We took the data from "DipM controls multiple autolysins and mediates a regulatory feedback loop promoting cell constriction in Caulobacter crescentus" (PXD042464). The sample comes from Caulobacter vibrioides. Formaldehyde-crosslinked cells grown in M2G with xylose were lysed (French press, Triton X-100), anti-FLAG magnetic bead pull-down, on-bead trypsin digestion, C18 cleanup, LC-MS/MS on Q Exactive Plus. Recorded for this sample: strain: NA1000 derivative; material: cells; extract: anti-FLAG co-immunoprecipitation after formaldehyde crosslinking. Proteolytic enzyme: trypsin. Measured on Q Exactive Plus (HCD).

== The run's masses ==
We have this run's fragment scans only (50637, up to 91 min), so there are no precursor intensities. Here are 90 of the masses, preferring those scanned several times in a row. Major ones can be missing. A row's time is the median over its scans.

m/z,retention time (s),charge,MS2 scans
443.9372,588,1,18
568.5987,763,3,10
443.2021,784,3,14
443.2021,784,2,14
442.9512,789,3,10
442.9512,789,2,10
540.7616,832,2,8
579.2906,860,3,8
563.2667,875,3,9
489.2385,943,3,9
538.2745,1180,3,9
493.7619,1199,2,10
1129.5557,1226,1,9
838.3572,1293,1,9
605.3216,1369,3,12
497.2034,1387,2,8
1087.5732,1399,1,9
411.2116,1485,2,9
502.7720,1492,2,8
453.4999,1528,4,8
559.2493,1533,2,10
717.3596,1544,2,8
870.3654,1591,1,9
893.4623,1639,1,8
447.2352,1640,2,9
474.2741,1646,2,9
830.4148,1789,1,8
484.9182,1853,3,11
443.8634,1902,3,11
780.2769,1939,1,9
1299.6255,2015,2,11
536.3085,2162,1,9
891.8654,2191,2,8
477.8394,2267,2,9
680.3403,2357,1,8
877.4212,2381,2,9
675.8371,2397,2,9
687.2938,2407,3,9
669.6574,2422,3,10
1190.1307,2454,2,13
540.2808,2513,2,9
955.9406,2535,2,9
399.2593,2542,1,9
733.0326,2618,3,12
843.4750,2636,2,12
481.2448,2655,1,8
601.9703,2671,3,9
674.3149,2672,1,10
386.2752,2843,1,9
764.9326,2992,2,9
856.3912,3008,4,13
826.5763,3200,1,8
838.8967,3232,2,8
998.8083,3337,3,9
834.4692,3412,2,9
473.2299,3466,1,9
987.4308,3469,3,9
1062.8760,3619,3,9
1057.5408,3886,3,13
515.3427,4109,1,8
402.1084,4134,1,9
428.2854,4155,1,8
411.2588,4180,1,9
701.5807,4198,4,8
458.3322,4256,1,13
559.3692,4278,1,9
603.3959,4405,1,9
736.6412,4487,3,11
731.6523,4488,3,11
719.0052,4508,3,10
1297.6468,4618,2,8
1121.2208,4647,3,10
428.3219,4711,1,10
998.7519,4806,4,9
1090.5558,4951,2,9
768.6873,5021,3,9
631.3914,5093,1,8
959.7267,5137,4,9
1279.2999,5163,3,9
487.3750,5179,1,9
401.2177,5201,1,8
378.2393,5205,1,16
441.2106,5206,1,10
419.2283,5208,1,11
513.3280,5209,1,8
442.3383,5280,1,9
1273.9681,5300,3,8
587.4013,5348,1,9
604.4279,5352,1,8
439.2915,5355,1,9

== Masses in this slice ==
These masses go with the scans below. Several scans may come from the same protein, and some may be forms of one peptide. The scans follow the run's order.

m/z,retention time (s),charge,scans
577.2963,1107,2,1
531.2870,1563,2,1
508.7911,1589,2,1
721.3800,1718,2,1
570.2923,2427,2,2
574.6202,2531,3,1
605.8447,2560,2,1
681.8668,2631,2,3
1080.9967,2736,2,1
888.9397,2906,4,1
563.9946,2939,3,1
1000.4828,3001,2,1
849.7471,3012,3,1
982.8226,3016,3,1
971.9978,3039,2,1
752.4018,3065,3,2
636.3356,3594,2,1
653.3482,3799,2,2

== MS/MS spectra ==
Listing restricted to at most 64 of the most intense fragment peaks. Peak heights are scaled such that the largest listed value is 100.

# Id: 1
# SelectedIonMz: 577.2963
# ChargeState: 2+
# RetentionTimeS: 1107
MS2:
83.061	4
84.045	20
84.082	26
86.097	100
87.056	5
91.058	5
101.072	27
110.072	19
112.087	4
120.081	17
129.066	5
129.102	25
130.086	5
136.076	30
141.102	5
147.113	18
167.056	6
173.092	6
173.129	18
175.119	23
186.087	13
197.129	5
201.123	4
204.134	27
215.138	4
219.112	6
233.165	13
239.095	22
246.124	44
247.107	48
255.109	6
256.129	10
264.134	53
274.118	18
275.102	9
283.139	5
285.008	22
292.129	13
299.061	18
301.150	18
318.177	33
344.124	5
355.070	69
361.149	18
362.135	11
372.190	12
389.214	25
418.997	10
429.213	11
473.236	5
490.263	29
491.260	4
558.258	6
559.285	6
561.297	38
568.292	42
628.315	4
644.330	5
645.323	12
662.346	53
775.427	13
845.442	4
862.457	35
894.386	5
Proposed peptide: QYSLTATANGK, 99%
Source protein: Myo-inositol-hexaphosphate 3-phosphohydrolase (CCNA_01353, A0A0H3C7P7)
Peak identities:
imm. L/I: 86.10
a2: 264.13
y7: 662.35
prec-H2O^2: 568.29
y6: 561.30
y9: 862.46
y3: 318.18
imm. Y: 136.08
y5: 490.26
y2: 204.13
a1: 101.07
imm. K-NH3: 84.08
y1-H2O: 129.10
y4: 389.21
imm. Q-NH3: 84.05
b3-H2O: 361.15
SL-CO internal: 173.13
b2-H2O: 274.12
y1: 147.11
y3-NH3: 301.15
b2: 292.13
AN internal: 186.09
y8: 775.43
y4-NH3: 372.19
y7-NH3: 645.32
b3-NH3: 362.14
b2-NH3: 275.10
TA internal: 173.09
y1-NH3: 130.09
imm. N: 87.06
y5-NH3: 473.24
LT-H2O internal: 197.13
y7-H2O: 644.33
LT internal: 215.14
y9-NH3: 845.44
SL internal: 201.12

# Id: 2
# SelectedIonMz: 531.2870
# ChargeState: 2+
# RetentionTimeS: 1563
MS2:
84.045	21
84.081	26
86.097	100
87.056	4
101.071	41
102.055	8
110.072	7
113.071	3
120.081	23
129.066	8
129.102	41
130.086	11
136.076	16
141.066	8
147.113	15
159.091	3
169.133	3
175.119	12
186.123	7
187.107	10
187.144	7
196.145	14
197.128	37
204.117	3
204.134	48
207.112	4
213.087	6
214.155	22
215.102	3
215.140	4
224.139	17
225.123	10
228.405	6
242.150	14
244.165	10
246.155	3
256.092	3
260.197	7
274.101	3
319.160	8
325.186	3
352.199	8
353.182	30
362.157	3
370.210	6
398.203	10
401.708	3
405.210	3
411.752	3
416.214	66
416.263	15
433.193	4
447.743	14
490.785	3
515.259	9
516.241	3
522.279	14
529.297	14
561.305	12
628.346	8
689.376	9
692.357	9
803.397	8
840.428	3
Proposed peptide: QLQYLPDGK, 99%
Source protein: Myo-inositol-hexaphosphate 3-phosphohydrolase (CCNA_01353, A0A0H3C7P7)
Peak identities:
imm. L/I: 86.10
y4: 416.21
y2: 204.13
y1-H2O: 129.10
a1: 101.07
b3-NH3: 353.18
imm. K-NH3: 84.08
a2: 214.16
imm. Q-NH3: 84.05
b2-H2O: 224.14
imm. Y: 136.08
y1: 147.11
b2: 242.15
y5: 529.30
prec-H2O^2: 522.28
y1-NH3: 130.09
b2-NH3: 225.12
y4-H2O: 398.20
y2-NH3: 187.11
b4-H2O: 515.26
y6: 692.36
y7-NH3: 803.40
b3-H2O: 352.20
b5-H2O: 628.35
y3: 319.16
y2-H2O: 186.12
PD internal: 213.09
b3: 370.21
y7-H2O^2: 401.71
b4-NH3: 516.24
b7-H2O: 840.43

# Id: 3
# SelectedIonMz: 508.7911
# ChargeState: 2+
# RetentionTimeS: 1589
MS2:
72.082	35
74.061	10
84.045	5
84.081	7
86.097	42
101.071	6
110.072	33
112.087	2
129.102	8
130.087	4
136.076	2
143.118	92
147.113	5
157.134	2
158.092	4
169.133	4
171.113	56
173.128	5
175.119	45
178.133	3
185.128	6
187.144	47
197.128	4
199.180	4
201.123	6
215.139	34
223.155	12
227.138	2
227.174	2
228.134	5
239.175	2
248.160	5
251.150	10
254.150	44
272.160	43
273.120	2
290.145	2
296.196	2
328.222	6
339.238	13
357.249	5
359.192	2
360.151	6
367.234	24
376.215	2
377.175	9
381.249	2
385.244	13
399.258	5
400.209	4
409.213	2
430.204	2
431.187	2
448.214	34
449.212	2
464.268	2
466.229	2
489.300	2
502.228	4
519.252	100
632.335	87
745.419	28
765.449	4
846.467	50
Proposed peptide: AVTLIAASDR, 99%
Source protein: Myo-inositol-hexaphosphate 3-phosphohydrolase (CCNA_01353, A0A0H3C7P7)
Peak identities:
y5: 519.25
a2: 143.12
y6: 632.34
b2: 171.11
y8: 846.47
TL-CO internal: 187.14
y1: 175.12
b3-H2O: 254.15
b3: 272.16
imm. L/I: 86.10
imm. V: 72.08
y4: 448.21
TL internal: 215.14
y7: 745.42
b4-H2O: 367.23
b4: 385.24
imm. T: 74.06
y3: 377.18
TLI internal: 328.22
VT internal: 201.12
IA internal: 185.13
y3-NH3: 360.15
a4: 357.25
VT-CO internal: 173.13
TLIA internal: 399.26
TL-H2O internal: 197.13
y1-NH3: 158.09
LI-CO internal: 199.18
y5-NH3: 502.23
y2: 290.15
IA-CO internal: 157.13
y2-NH3: 273.12
LI internal: 227.17
y4-NH3: 431.19
y4-H2O: 430.20
imm. R-NH3: 112.09
y9-H2O^2: 464.27

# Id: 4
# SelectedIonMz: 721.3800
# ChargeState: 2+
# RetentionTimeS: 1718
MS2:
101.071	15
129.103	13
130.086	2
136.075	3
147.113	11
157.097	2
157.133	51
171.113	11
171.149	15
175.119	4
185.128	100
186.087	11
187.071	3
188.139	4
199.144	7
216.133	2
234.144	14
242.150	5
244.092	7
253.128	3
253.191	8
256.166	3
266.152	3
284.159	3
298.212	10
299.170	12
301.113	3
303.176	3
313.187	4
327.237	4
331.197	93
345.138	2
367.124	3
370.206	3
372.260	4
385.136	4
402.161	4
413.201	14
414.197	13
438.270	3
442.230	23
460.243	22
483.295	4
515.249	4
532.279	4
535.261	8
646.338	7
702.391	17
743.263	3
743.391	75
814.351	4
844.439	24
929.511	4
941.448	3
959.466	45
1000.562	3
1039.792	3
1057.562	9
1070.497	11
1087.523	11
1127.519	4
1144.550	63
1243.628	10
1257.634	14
Proposed peptide: LALGQDTPSVEPSK, 99%
Source protein: Myo-inositol-hexaphosphate 3-phosphohydrolase (CCNA_01353, A0A0H3C7P7)
Peak identities:
b2: 185.13
y3: 331.20
y7: 743.39
y11: 1144.55
a2: 157.13
y9: 959.47
y8: 844.44
y4-H2O: 442.23
y4: 460.24
imm. Q: 101.07
y2: 234.14
y12: 1257.63
PSVE internal: 413.20
y1-H2O: 129.10
LGQD internal: 414.20
LGQ internal: 299.17
y1: 147.11
y10: 1087.52
GQ internal: 186.09
LG internal: 171.11
y10-NH3: 1070.50
b3: 298.21
y10-H2O^2: 535.26
y6: 646.34
QD internal: 244.09
ALG internal: 242.15
GQDT internal: 402.16
y3-H2O: 313.19
b5: 483.30
y11-NH3: 1127.52
ALGQ internal: 370.21
GQD internal: 301.11
PSV internal: 284.16
y9-H2O: 941.45
PSV-H2O internal: 266.15
QDT internal: 345.14
y2-H2O: 216.13
y1-NH3: 130.09
Likely interfering peptide: VVGEGANLGLTQAGR, 2+, precursor 721.39. Ions: y1 175.12, b2 199.14, b3 256.17, y3 303.18, y5 532.28, y7 702.39, y9 929.51

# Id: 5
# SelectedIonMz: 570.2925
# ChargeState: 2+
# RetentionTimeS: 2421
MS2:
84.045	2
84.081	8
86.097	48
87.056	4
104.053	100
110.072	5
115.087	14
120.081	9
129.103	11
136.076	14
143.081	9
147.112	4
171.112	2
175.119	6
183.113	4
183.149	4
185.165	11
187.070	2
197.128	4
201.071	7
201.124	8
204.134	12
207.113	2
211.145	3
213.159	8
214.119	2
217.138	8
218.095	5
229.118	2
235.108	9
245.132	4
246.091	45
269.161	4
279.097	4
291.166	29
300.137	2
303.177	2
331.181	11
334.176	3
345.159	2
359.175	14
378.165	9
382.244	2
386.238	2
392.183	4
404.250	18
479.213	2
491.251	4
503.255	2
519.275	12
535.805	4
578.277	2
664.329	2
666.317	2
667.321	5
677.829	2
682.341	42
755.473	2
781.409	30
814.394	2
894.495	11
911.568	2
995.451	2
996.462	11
Proposed peptide: GGMLVYDLSGK, 99%
Source protein: Myo-inositol-hexaphosphate 3-phosphohydrolase (CCNA_01353, A0A0H3C7P7)
Peak identities:
imm. M: 104.05
imm. L/I: 86.10
b3: 246.09
y6: 682.34
y7: 781.41
y3: 291.17
y4: 404.25
b4: 359.18
imm. Y: 136.08
y5: 519.28
y2: 204.13
y1-H2O: 129.10
y8: 894.50
a4: 331.18
LV-CO internal: 185.17
VYD internal: 378.17
ML-CO internal: 217.14
imm. K-NH3: 84.08
LS internal: 201.12
LV internal: 213.16
a3: 218.10
LS-H2O internal: 183.11
a2: 87.06
YD internal: 279.10
y1: 147.11
LVYD internal: 491.25
ML internal: 245.13
YDL internal: 392.18
y6-H2O: 664.33
DL internal: 229.12
y4-H2O: 386.24
YDLS internal: 479.21

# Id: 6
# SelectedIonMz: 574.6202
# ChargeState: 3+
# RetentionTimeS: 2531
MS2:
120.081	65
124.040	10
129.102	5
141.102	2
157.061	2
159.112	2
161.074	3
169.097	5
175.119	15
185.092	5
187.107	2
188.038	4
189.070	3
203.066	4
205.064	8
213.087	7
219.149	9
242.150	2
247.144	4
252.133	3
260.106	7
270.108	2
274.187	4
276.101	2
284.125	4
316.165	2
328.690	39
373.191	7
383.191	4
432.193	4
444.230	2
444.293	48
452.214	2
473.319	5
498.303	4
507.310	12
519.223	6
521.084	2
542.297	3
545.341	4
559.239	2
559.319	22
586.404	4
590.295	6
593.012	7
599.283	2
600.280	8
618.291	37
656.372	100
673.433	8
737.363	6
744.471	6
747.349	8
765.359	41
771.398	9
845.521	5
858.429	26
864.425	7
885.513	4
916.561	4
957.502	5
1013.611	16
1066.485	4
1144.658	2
Proposed peptide: KGDMSVFVSDPDGLVR, 99%
Source protein: Myo-inositol-hexaphosphate 3-phosphohydrolase (CCNA_01353, A0A0H3C7P7)
Peak identities:
y6: 656.37
imm. F: 120.08
y4: 444.29
b7: 765.36
y6^2: 328.69
b6: 618.29
y8: 858.43
y5: 559.32
y1: 175.12
VF-CO internal: 219.15
y7: 771.40
b7-H2O: 747.35
b6-H2O: 600.28
b8: 864.43
DP internal: 213.09
b5: 519.22
a7: 737.36
a6: 590.30
y9: 957.50
b2-NH3: 169.10
DP-CO internal: 185.09
b3-NH3: 284.13
PDGL internal: 383.19
y2: 274.19
VF internal: 247.14
b4: 432.19
SD internal: 203.07
b10: 1066.49
y5-NH3: 542.30
SV-CO internal: 159.11
SV internal: 187.11
PDG internal: 270.11

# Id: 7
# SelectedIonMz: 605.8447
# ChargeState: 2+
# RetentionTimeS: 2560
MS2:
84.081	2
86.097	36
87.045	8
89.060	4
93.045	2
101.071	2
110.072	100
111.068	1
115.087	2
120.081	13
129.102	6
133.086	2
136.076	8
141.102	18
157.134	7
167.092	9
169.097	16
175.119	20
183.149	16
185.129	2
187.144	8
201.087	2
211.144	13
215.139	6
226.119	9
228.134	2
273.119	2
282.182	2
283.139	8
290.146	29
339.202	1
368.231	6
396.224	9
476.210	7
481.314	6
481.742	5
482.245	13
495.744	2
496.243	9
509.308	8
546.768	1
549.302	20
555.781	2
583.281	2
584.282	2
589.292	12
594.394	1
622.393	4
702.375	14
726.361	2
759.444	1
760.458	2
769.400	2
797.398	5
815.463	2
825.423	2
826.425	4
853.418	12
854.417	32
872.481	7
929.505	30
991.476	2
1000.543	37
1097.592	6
Proposed peptide: LPAGGLLIADDR, 99%
Source protein: Myo-inositol-hexaphosphate 3-phosphohydrolase (CCNA_01353, A0A0H3C7P7)
Peak identities:
y10: 1000.54
imm. L/I: 86.10
y9: 929.51
y2: 290.15
y1: 175.12
y11^2: 549.30
PA-CO internal: 141.10
a2: 183.15
PA internal: 169.10
y6: 702.38
b2: 211.14
y5: 589.29
PAG internal: 226.12
b5: 396.22
PAGG internal: 283.14
b6: 509.31
IA-CO internal: 157.13
y8: 872.48
y4: 476.21
a6: 481.31
a5: 368.23
y11: 1097.59
b7: 622.39
y7: 815.46
b3: 282.18
IA internal: 185.13
GGL internal: 228.13
y2-NH3: 273.12
a7: 594.39
b4: 339.20

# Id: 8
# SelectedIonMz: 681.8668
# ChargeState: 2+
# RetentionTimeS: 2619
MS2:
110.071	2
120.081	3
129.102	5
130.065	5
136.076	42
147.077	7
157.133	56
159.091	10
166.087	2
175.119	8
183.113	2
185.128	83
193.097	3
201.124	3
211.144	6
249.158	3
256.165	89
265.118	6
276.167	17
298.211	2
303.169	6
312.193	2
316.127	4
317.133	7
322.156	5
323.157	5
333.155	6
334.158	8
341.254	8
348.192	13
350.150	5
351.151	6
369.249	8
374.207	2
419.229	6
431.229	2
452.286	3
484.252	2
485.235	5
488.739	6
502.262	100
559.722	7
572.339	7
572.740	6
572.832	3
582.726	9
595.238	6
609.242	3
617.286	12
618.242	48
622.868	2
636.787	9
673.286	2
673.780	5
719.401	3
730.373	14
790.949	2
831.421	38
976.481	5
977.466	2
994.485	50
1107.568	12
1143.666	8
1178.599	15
Proposed peptide: AIALYTIDPETR, 99%
Source protein: Myo-inositol-hexaphosphate 3-phosphohydrolase (CCNA_01353, A0A0H3C7P7)
Peak identities:
y4: 502.26
b3: 256.17
b2: 185.13
a2: 157.13
y8: 994.49
imm. Y: 136.08
y7: 831.42
y2: 276.17
y10: 1178.60
y6: 730.37
ALY internal: 348.19
y9: 1107.57
y5: 617.29
b4: 369.25
y1: 175.12
a4: 341.25
y8-H2O^2: 488.74
YT internal: 265.12
y4-NH3: 485.24
y8-H2O: 976.48
IAL internal: 298.21
y8-NH3: 977.47
y4-H2O: 484.25

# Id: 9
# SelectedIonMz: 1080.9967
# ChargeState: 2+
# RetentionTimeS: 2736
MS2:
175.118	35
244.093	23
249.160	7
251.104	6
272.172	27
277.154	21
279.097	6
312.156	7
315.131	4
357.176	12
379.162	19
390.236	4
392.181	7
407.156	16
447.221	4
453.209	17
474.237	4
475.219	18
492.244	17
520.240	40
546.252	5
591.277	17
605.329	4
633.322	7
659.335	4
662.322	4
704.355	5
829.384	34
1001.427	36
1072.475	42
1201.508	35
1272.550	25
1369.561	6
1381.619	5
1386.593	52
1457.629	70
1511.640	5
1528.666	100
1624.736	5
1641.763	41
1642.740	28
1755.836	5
Proposed peptide: GADYLIAANAEAGDYNVYDR, 99%
Source protein: Myo-inositol-hexaphosphate 3-phosphohydrolase (CCNA_01353, A0A0H3C7P7)
Peak identities:
y14: 1528.67
y13: 1457.63
y12: 1386.59
y9: 1072.48
y15: 1641.76
b5: 520.24
y8: 1001.43
y1: 175.12
y10: 1201.51
y6: 829.38
y11: 1272.55
b3: 244.09
YL internal: 277.15
a4: 379.16
y3: 453.21
a5: 492.24
b4: 407.16
DYL internal: 392.18
YL-CO internal: 249.16
b6: 633.32
DY internal: 279.10
y12-NH3: 1369.56
DY-CO internal: 251.10
b7: 704.36
y14-NH3: 1511.64
y15-NH3: 1624.74
a6: 605.33
YLI internal: 390.24
NAE internal: 315.13

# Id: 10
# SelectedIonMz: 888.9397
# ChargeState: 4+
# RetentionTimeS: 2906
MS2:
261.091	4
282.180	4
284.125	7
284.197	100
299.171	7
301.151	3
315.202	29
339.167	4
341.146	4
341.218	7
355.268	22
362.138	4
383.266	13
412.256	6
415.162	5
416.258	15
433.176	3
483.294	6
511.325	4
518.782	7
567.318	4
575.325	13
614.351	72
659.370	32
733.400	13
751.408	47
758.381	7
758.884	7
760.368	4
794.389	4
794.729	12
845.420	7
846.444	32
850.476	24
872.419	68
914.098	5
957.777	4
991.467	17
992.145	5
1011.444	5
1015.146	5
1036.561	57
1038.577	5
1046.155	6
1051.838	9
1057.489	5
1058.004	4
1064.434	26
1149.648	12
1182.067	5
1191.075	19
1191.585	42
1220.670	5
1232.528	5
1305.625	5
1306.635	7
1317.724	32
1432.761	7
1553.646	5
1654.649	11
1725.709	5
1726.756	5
Proposed peptide: VALVQATMETQPVAHDGDAADDPAIWVHPTTPAK, 99%
Source protein: Myo-inositol-hexaphosphate 3-phosphohydrolase (CCNA_01353, A0A0H3C7P7)
Peak identities:
b3: 284.20
y6: 614.35
y9: 1036.56
y7: 751.41
y23^2+i: 1191.59
y12^2: 659.37
y12: 1317.72
y3: 315.20
y8: 850.48
a4: 355.27
y23^2: 1191.08
y7-H2O: 733.40
y10^2: 575.33
b4: 383.27
y10: 1149.65
LVQ internal: 341.22
VQA internal: 299.17
y13: 1432.76
y9^2: 518.78
DPA internal: 284.13
ALVQ internal: 412.26
y25^2: 1305.63
y23-H2O^2: 1182.07
y11: 1220.67
y20^2: 1057.49
TME internal: 362.14
y23^3: 794.39
PAI internal: 282.18
b5: 511.33
ME internal: 261.09
ATME internal: 433.18
QAT internal: 301.15

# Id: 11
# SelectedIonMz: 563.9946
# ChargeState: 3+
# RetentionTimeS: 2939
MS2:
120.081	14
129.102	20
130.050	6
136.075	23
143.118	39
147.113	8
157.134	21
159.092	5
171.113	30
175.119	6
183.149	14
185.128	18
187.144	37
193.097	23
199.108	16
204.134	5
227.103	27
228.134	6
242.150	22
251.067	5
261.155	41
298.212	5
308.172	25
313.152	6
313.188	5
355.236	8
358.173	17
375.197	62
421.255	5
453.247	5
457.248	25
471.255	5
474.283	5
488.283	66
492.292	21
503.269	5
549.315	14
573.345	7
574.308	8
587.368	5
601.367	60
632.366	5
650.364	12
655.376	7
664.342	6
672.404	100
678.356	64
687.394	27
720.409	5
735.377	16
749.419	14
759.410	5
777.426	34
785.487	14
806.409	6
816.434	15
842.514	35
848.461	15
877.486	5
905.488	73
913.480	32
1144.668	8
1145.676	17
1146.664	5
Proposed peptide: LGHLAGEVAGLALINGGK, 99%
Source protein: Myo-inositol-hexaphosphate 3-phosphohydrolase (CCNA_01353, A0A0H3C7P7)
Peak identities:
y7: 672.40
b10: 905.49
y5: 488.28
b7: 678.36
y4: 375.20
y6: 601.37
y3: 261.16
a2: 143.12
y9: 842.51
b8: 777.43
b2: 171.11
b3: 308.17
LAG internal: 242.15
LA-CO internal: 157.13
b5: 492.29
y1-H2O: 129.10
LA internal: 185.13
y4-NH3: 358.17
b9: 848.46
y8: 785.49
b6: 549.32
a7: 650.36
y1: 147.11
GLAL internal: 355.24
y7-NH3: 655.38
IN internal: 228.13
LAL internal: 298.21
b4: 421.26
y5-NH3: 471.26
b8-H2O: 759.41
AGLA internal: 313.19
y2: 204.13
b10^2: 453.25
a10: 877.49
b5-H2O: 474.28

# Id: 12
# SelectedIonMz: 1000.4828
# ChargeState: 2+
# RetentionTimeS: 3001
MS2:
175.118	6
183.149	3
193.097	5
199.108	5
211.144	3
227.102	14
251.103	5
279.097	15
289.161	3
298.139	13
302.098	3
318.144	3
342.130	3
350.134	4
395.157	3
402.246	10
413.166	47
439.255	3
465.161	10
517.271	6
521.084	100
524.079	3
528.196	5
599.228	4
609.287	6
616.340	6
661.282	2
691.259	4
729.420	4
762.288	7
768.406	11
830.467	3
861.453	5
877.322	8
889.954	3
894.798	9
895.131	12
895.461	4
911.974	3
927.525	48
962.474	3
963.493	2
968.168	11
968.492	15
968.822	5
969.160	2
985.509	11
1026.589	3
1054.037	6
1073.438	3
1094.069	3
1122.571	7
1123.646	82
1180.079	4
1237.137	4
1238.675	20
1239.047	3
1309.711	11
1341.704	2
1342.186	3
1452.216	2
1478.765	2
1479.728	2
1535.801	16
Proposed peptide: YDADPEADPVPTIVDINR, 99%
Source protein: Myo-inositol-hexaphosphate 3-phosphohydrolase (CCNA_01353, A0A0H3C7P7)
Peak identities:
y10: 1123.65
y8: 927.53
ADPE internal: 413.17
y11: 1238.68
y14: 1535.80
b2: 279.10
PE internal: 227.10
PEA internal: 298.14
y12: 1309.71
y14^2: 768.41
y3: 402.25
b4: 465.16
b8: 877.32
b7: 762.29
y4: 517.27
PEADPV internal: 609.29
y5: 616.34
y1: 175.12
PT internal: 199.11
a2: 251.10
b3: 350.13
b6: 691.26
y6: 729.42
DPE internal: 342.13
y2: 289.16
b10: 1073.44
y9: 1026.59
DAD internal: 302.10
y7: 830.47

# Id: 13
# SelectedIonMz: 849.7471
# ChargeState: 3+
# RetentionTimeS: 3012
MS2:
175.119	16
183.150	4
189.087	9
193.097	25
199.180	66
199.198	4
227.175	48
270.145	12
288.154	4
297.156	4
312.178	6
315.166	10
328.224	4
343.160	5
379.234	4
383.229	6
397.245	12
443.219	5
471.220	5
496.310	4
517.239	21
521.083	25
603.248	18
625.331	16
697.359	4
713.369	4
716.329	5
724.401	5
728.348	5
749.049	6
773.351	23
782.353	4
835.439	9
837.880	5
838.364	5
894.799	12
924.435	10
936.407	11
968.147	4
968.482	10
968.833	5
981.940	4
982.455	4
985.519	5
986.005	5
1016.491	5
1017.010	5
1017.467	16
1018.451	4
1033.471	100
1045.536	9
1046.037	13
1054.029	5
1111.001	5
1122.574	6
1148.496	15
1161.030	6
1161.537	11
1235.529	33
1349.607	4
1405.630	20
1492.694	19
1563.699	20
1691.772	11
Proposed peptide: LLTSVADGVQASGLSDPYGLC(cam)MHR, 99%
Source protein: Myo-inositol-hexaphosphate 3-phosphohydrolase (CCNA_01353, A0A0H3C7P7)
Peak identities:
y8: 1033.47
a2: 199.18
b2: 227.18
y10: 1235.53
y6: 773.35
y8^2: 517.24
y14: 1563.70
y12: 1405.63
y4: 603.25
y1: 175.12
y19^2: 1017.47
y9: 1148.50
TSV-H2O internal: 270.15
b4-H2O: 397.25
y15: 1691.77
y22^2+i: 1161.54
y7: 936.41
y17^2: 924.44
TS internal: 189.09
y2: 312.18
y22^2: 1161.03
VADG internal: 343.16
y3: 443.22
y15-NH3^2: 837.88
y5: 716.33
y14^2: 782.35
b5-H2O: 496.31
b3: 328.22
TSV internal: 288.15
y18^2: 981.94

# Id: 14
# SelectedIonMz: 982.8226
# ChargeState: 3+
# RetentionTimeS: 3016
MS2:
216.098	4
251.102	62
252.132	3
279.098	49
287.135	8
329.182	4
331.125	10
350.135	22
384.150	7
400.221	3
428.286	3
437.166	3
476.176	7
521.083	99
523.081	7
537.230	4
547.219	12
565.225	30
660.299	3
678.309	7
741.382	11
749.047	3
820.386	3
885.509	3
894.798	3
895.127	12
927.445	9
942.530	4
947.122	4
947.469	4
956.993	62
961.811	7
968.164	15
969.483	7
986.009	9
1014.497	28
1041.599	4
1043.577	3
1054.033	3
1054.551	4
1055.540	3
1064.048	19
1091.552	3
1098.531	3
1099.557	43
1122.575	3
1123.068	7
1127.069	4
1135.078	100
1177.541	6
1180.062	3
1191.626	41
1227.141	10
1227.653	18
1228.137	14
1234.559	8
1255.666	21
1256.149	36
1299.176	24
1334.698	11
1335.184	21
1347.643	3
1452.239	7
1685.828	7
Proposed peptide: DYASGAIAAVDARPLQLGYSGEGVC(cam)LHR, 99%
Source protein: Myo-inositol-hexaphosphate 3-phosphohydrolase (CCNA_01353, A0A0H3C7P7)
Peak identities:
y21^2: 1135.08
a2: 251.10
y17^2: 956.99
b2: 279.10
y20^2: 1099.56
y22^2: 1191.63
b6: 565.23
y25^2: 1299.18
b3: 350.14
y24^2: 1255.67
y19^2: 1064.05
y23^2+i: 1227.65
b6-H2O: 547.22
y26^2: 1334.70
y6: 741.38
y23^2: 1227.14
SGEG internal: 331.13
y8: 927.45
y11: 1234.56
ASGA internal: 287.14
b5-H2O: 476.18
y15: 1685.83
b7: 678.31
y10: 1177.54
a6: 537.23
SGAI internal: 329.18
ASG internal: 216.10
b4: 437.17
y19-NH3^2: 1055.54
b9: 820.39
b7-H2O: 660.30
y12: 1347.64

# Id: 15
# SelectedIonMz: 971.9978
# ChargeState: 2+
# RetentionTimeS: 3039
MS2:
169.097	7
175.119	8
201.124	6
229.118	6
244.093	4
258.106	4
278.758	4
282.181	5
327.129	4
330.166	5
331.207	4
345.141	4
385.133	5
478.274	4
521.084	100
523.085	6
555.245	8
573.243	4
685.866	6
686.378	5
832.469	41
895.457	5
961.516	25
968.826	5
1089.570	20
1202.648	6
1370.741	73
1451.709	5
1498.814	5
Proposed peptide: VETN(deam)GAPAIQEPSGLFGVR, 90%
Source protein: Myo-inositol-hexaphosphate 3-phosphohydrolase (CCNA_01353, A0A0H3C7P7)
Peak identities:
y13: 1370.74
y8: 832.47
y9: 961.52
y10: 1089.57
b6-H2O: 555.25
y1: 175.12
AP internal: 169.10
y11: 1202.65
b2: 229.12
a2: 201.12
y13^2: 685.87
y15: 1498.81
b3: 330.17
PAI internal: 282.18
b6: 573.24
y4: 478.27
N(deam)GA internal: 244.09
y3: 331.21
TN(deam)GA internal: 345.14

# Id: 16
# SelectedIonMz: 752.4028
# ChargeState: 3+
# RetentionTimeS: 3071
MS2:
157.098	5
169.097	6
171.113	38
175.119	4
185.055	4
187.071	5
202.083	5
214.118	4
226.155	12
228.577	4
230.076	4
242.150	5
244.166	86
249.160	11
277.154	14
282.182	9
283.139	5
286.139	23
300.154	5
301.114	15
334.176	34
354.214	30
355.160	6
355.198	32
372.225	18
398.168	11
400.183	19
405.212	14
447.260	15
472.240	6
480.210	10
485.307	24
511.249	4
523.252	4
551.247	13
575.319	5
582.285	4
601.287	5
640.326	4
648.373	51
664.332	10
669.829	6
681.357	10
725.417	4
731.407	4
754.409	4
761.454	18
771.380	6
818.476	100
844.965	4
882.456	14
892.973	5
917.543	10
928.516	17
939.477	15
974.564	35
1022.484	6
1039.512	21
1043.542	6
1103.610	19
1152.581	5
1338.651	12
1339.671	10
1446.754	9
Proposed peptide: VADNPALKDDLEGVGLYIQPK, 99%
Source protein: Myo-inositol-hexaphosphate 3-phosphohydrolase (CCNA_01353, A0A0H3C7P7)
Peak identities:
y7: 818.48
y2: 244.17
y5: 648.37
b2: 171.11
y9: 974.56
GLY internal: 334.18
y3-NH3: 355.20
y3-H2O: 354.21
y4: 485.31
b3: 286.14
b10: 1039.51
b4: 400.18
y10: 1103.61
y6: 761.45
y3: 372.23
y17^2: 928.52
ADN internal: 301.11
GLYI internal: 447.26
YIQ internal: 405.21
LY internal: 277.15
b6-NH3: 551.25
b13: 1338.65
y2-H2O: 226.16
LY-CO internal: 249.16
ADNP internal: 398.17
b5-NH3: 480.21
b7-NH3: 664.33
b7: 681.36
y8: 917.54
y13: 1446.75
PAL internal: 282.18
b13^2: 669.83
LKDD internal: 472.24
PA internal: 169.10
b10-NH3: 1022.48
DN-CO internal: 202.08
AD internal: 187.07
IQ internal: 242.15
NPA internal: 283.14
b11: 1152.58
GV internal: 157.10
LEG internal: 300.15
DN internal: 230.08
PALKDD internal: 640.33
GVG internal: 214.12
b10-H2O^2: 511.25

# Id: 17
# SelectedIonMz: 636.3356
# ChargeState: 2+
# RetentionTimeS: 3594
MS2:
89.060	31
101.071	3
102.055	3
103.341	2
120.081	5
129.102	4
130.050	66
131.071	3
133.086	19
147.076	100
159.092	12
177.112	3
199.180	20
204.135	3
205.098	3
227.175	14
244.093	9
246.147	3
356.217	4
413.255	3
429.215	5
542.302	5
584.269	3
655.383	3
Proposed peptide: ILEWLNEAGVQ, 99%
Source protein: Thioredoxin (CCNA_03653, A0A0H3CDN9)
Peak identities:
y1: 147.08
y1-NH3: 130.05
a2: 199.18
b2: 227.18
imm. W: 159.09
NE internal: 244.09
b4: 542.30
LEW internal: 429.22
b3: 356.22
y2: 246.15
b5: 655.38
imm. Q: 101.07
imm. E: 102.06

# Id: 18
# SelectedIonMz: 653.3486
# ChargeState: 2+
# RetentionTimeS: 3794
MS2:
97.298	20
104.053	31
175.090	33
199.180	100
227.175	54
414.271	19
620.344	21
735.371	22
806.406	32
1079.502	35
Proposed peptide: ILSWADIAASMK, 90%
Source protein: Myo-inositol-hexaphosphate 3-phosphohydrolase (CCNA_01353, A0A0H3C7P7)
Peak identities:
a2: 199.18
b2: 227.18
y8: 806.41
imm. M: 104.05
y7: 735.37
y6: 620.34

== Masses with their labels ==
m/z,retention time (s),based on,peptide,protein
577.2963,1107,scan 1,QYSLTATANGK,Myo-inositol-hexaphosphate 3-phosphohydrolase (A0A0H3C7P7)
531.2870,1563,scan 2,QLQYLPDGK,Myo-inositol-hexaphosphate 3-phosphohydrolase (A0A0H3C7P7)
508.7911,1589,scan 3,AVTLIAASDR,Myo-inositol-hexaphosphate 3-phosphohydrolase (A0A0H3C7P7)
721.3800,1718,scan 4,LALGQDTPSVEPSK,Myo-inositol-hexaphosphate 3-phosphohydrolase (A0A0H3C7P7)
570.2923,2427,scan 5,GGMLVYDLSGK,Myo-inositol-hexaphosphate 3-phosphohydrolase (A0A0H3C7P7)
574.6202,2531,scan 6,KGDMSVFVSDPDGLVR,Myo-inositol-hexaphosphate 3-phosphohydrolase (A0A0H3C7P7)
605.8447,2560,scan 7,LPAGGLLIADDR,Myo-inositol-hexaphosphate 3-phosphohydrolase (A0A0H3C7P7)
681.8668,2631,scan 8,AIALYTIDPETR,Myo-inositol-hexaphosphate 3-phosphohydrolase (A0A0H3C7P7)
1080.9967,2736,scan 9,GADYLIAANAEAGDYNVYDR,Myo-inositol-hexaphosphate 3-phosphohydrolase (A0A0H3C7P7)
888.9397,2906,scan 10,VALVQATMETQPVAHDGDAADDPAIWVHPTTPAK,Myo-inositol-hexaphosphate 3-phosphohydrolase (A0A0H3C7P7)
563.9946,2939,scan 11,LGHLAGEVAGLALINGGK,Myo-inositol-hexaphosphate 3-phosphohydrolase (A0A0H3C7P7)
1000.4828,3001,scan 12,YDADPEADPVPTIVDINR,Myo-inositol-hexaphosphate 3-phosphohydrolase (A0A0H3C7P7)
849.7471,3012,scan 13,LLTSVADGVQASGLSDPYGLC(cam)MHR,Myo-inositol-hexaphosphate 3-phosphohydrolase (A0A0H3C7P7)
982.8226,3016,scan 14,DYASGAIAAVDARPLQLGYSGEGVC(cam)LHR,Myo-inositol-hexaphosphate 3-phosphohydrolase (A0A0H3C7P7)
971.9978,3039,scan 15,VETN(deam)GAPAIQEPSGLFGVR,Myo-inositol-hexaphosphate 3-phosphohydrolase (A0A0H3C7P7)
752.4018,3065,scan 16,VADNPALKDDLEGVGLYIQPK,Myo-inositol-hexaphosphate 3-phosphohydrolase (A0A0H3C7P7)
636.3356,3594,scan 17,ILEWLNEAGVQ,Thioredoxin (A0A0H3CDN9)
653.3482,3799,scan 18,ILSWADIAASMK,Myo-inositol-hexaphosphate 3-phosphohydrolase (A0A0H3C7P7)

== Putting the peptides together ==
- Scans 1, 2, 3, 4, 5, 6, 7, 8, 9, 10, 11, 12, 13, 14, 15, 16 and 18: 17 peptides of Myo-inositol-hexaphosphate 3-phosphohydrolase (CCNA_01353, A0A0H3C7P7). These scans cover residues 116-143, 212-267, 279-297, 304-315, 323-382, 392-411, 427-436, 440-475, 478-504 and 559-579 of its 675 residues.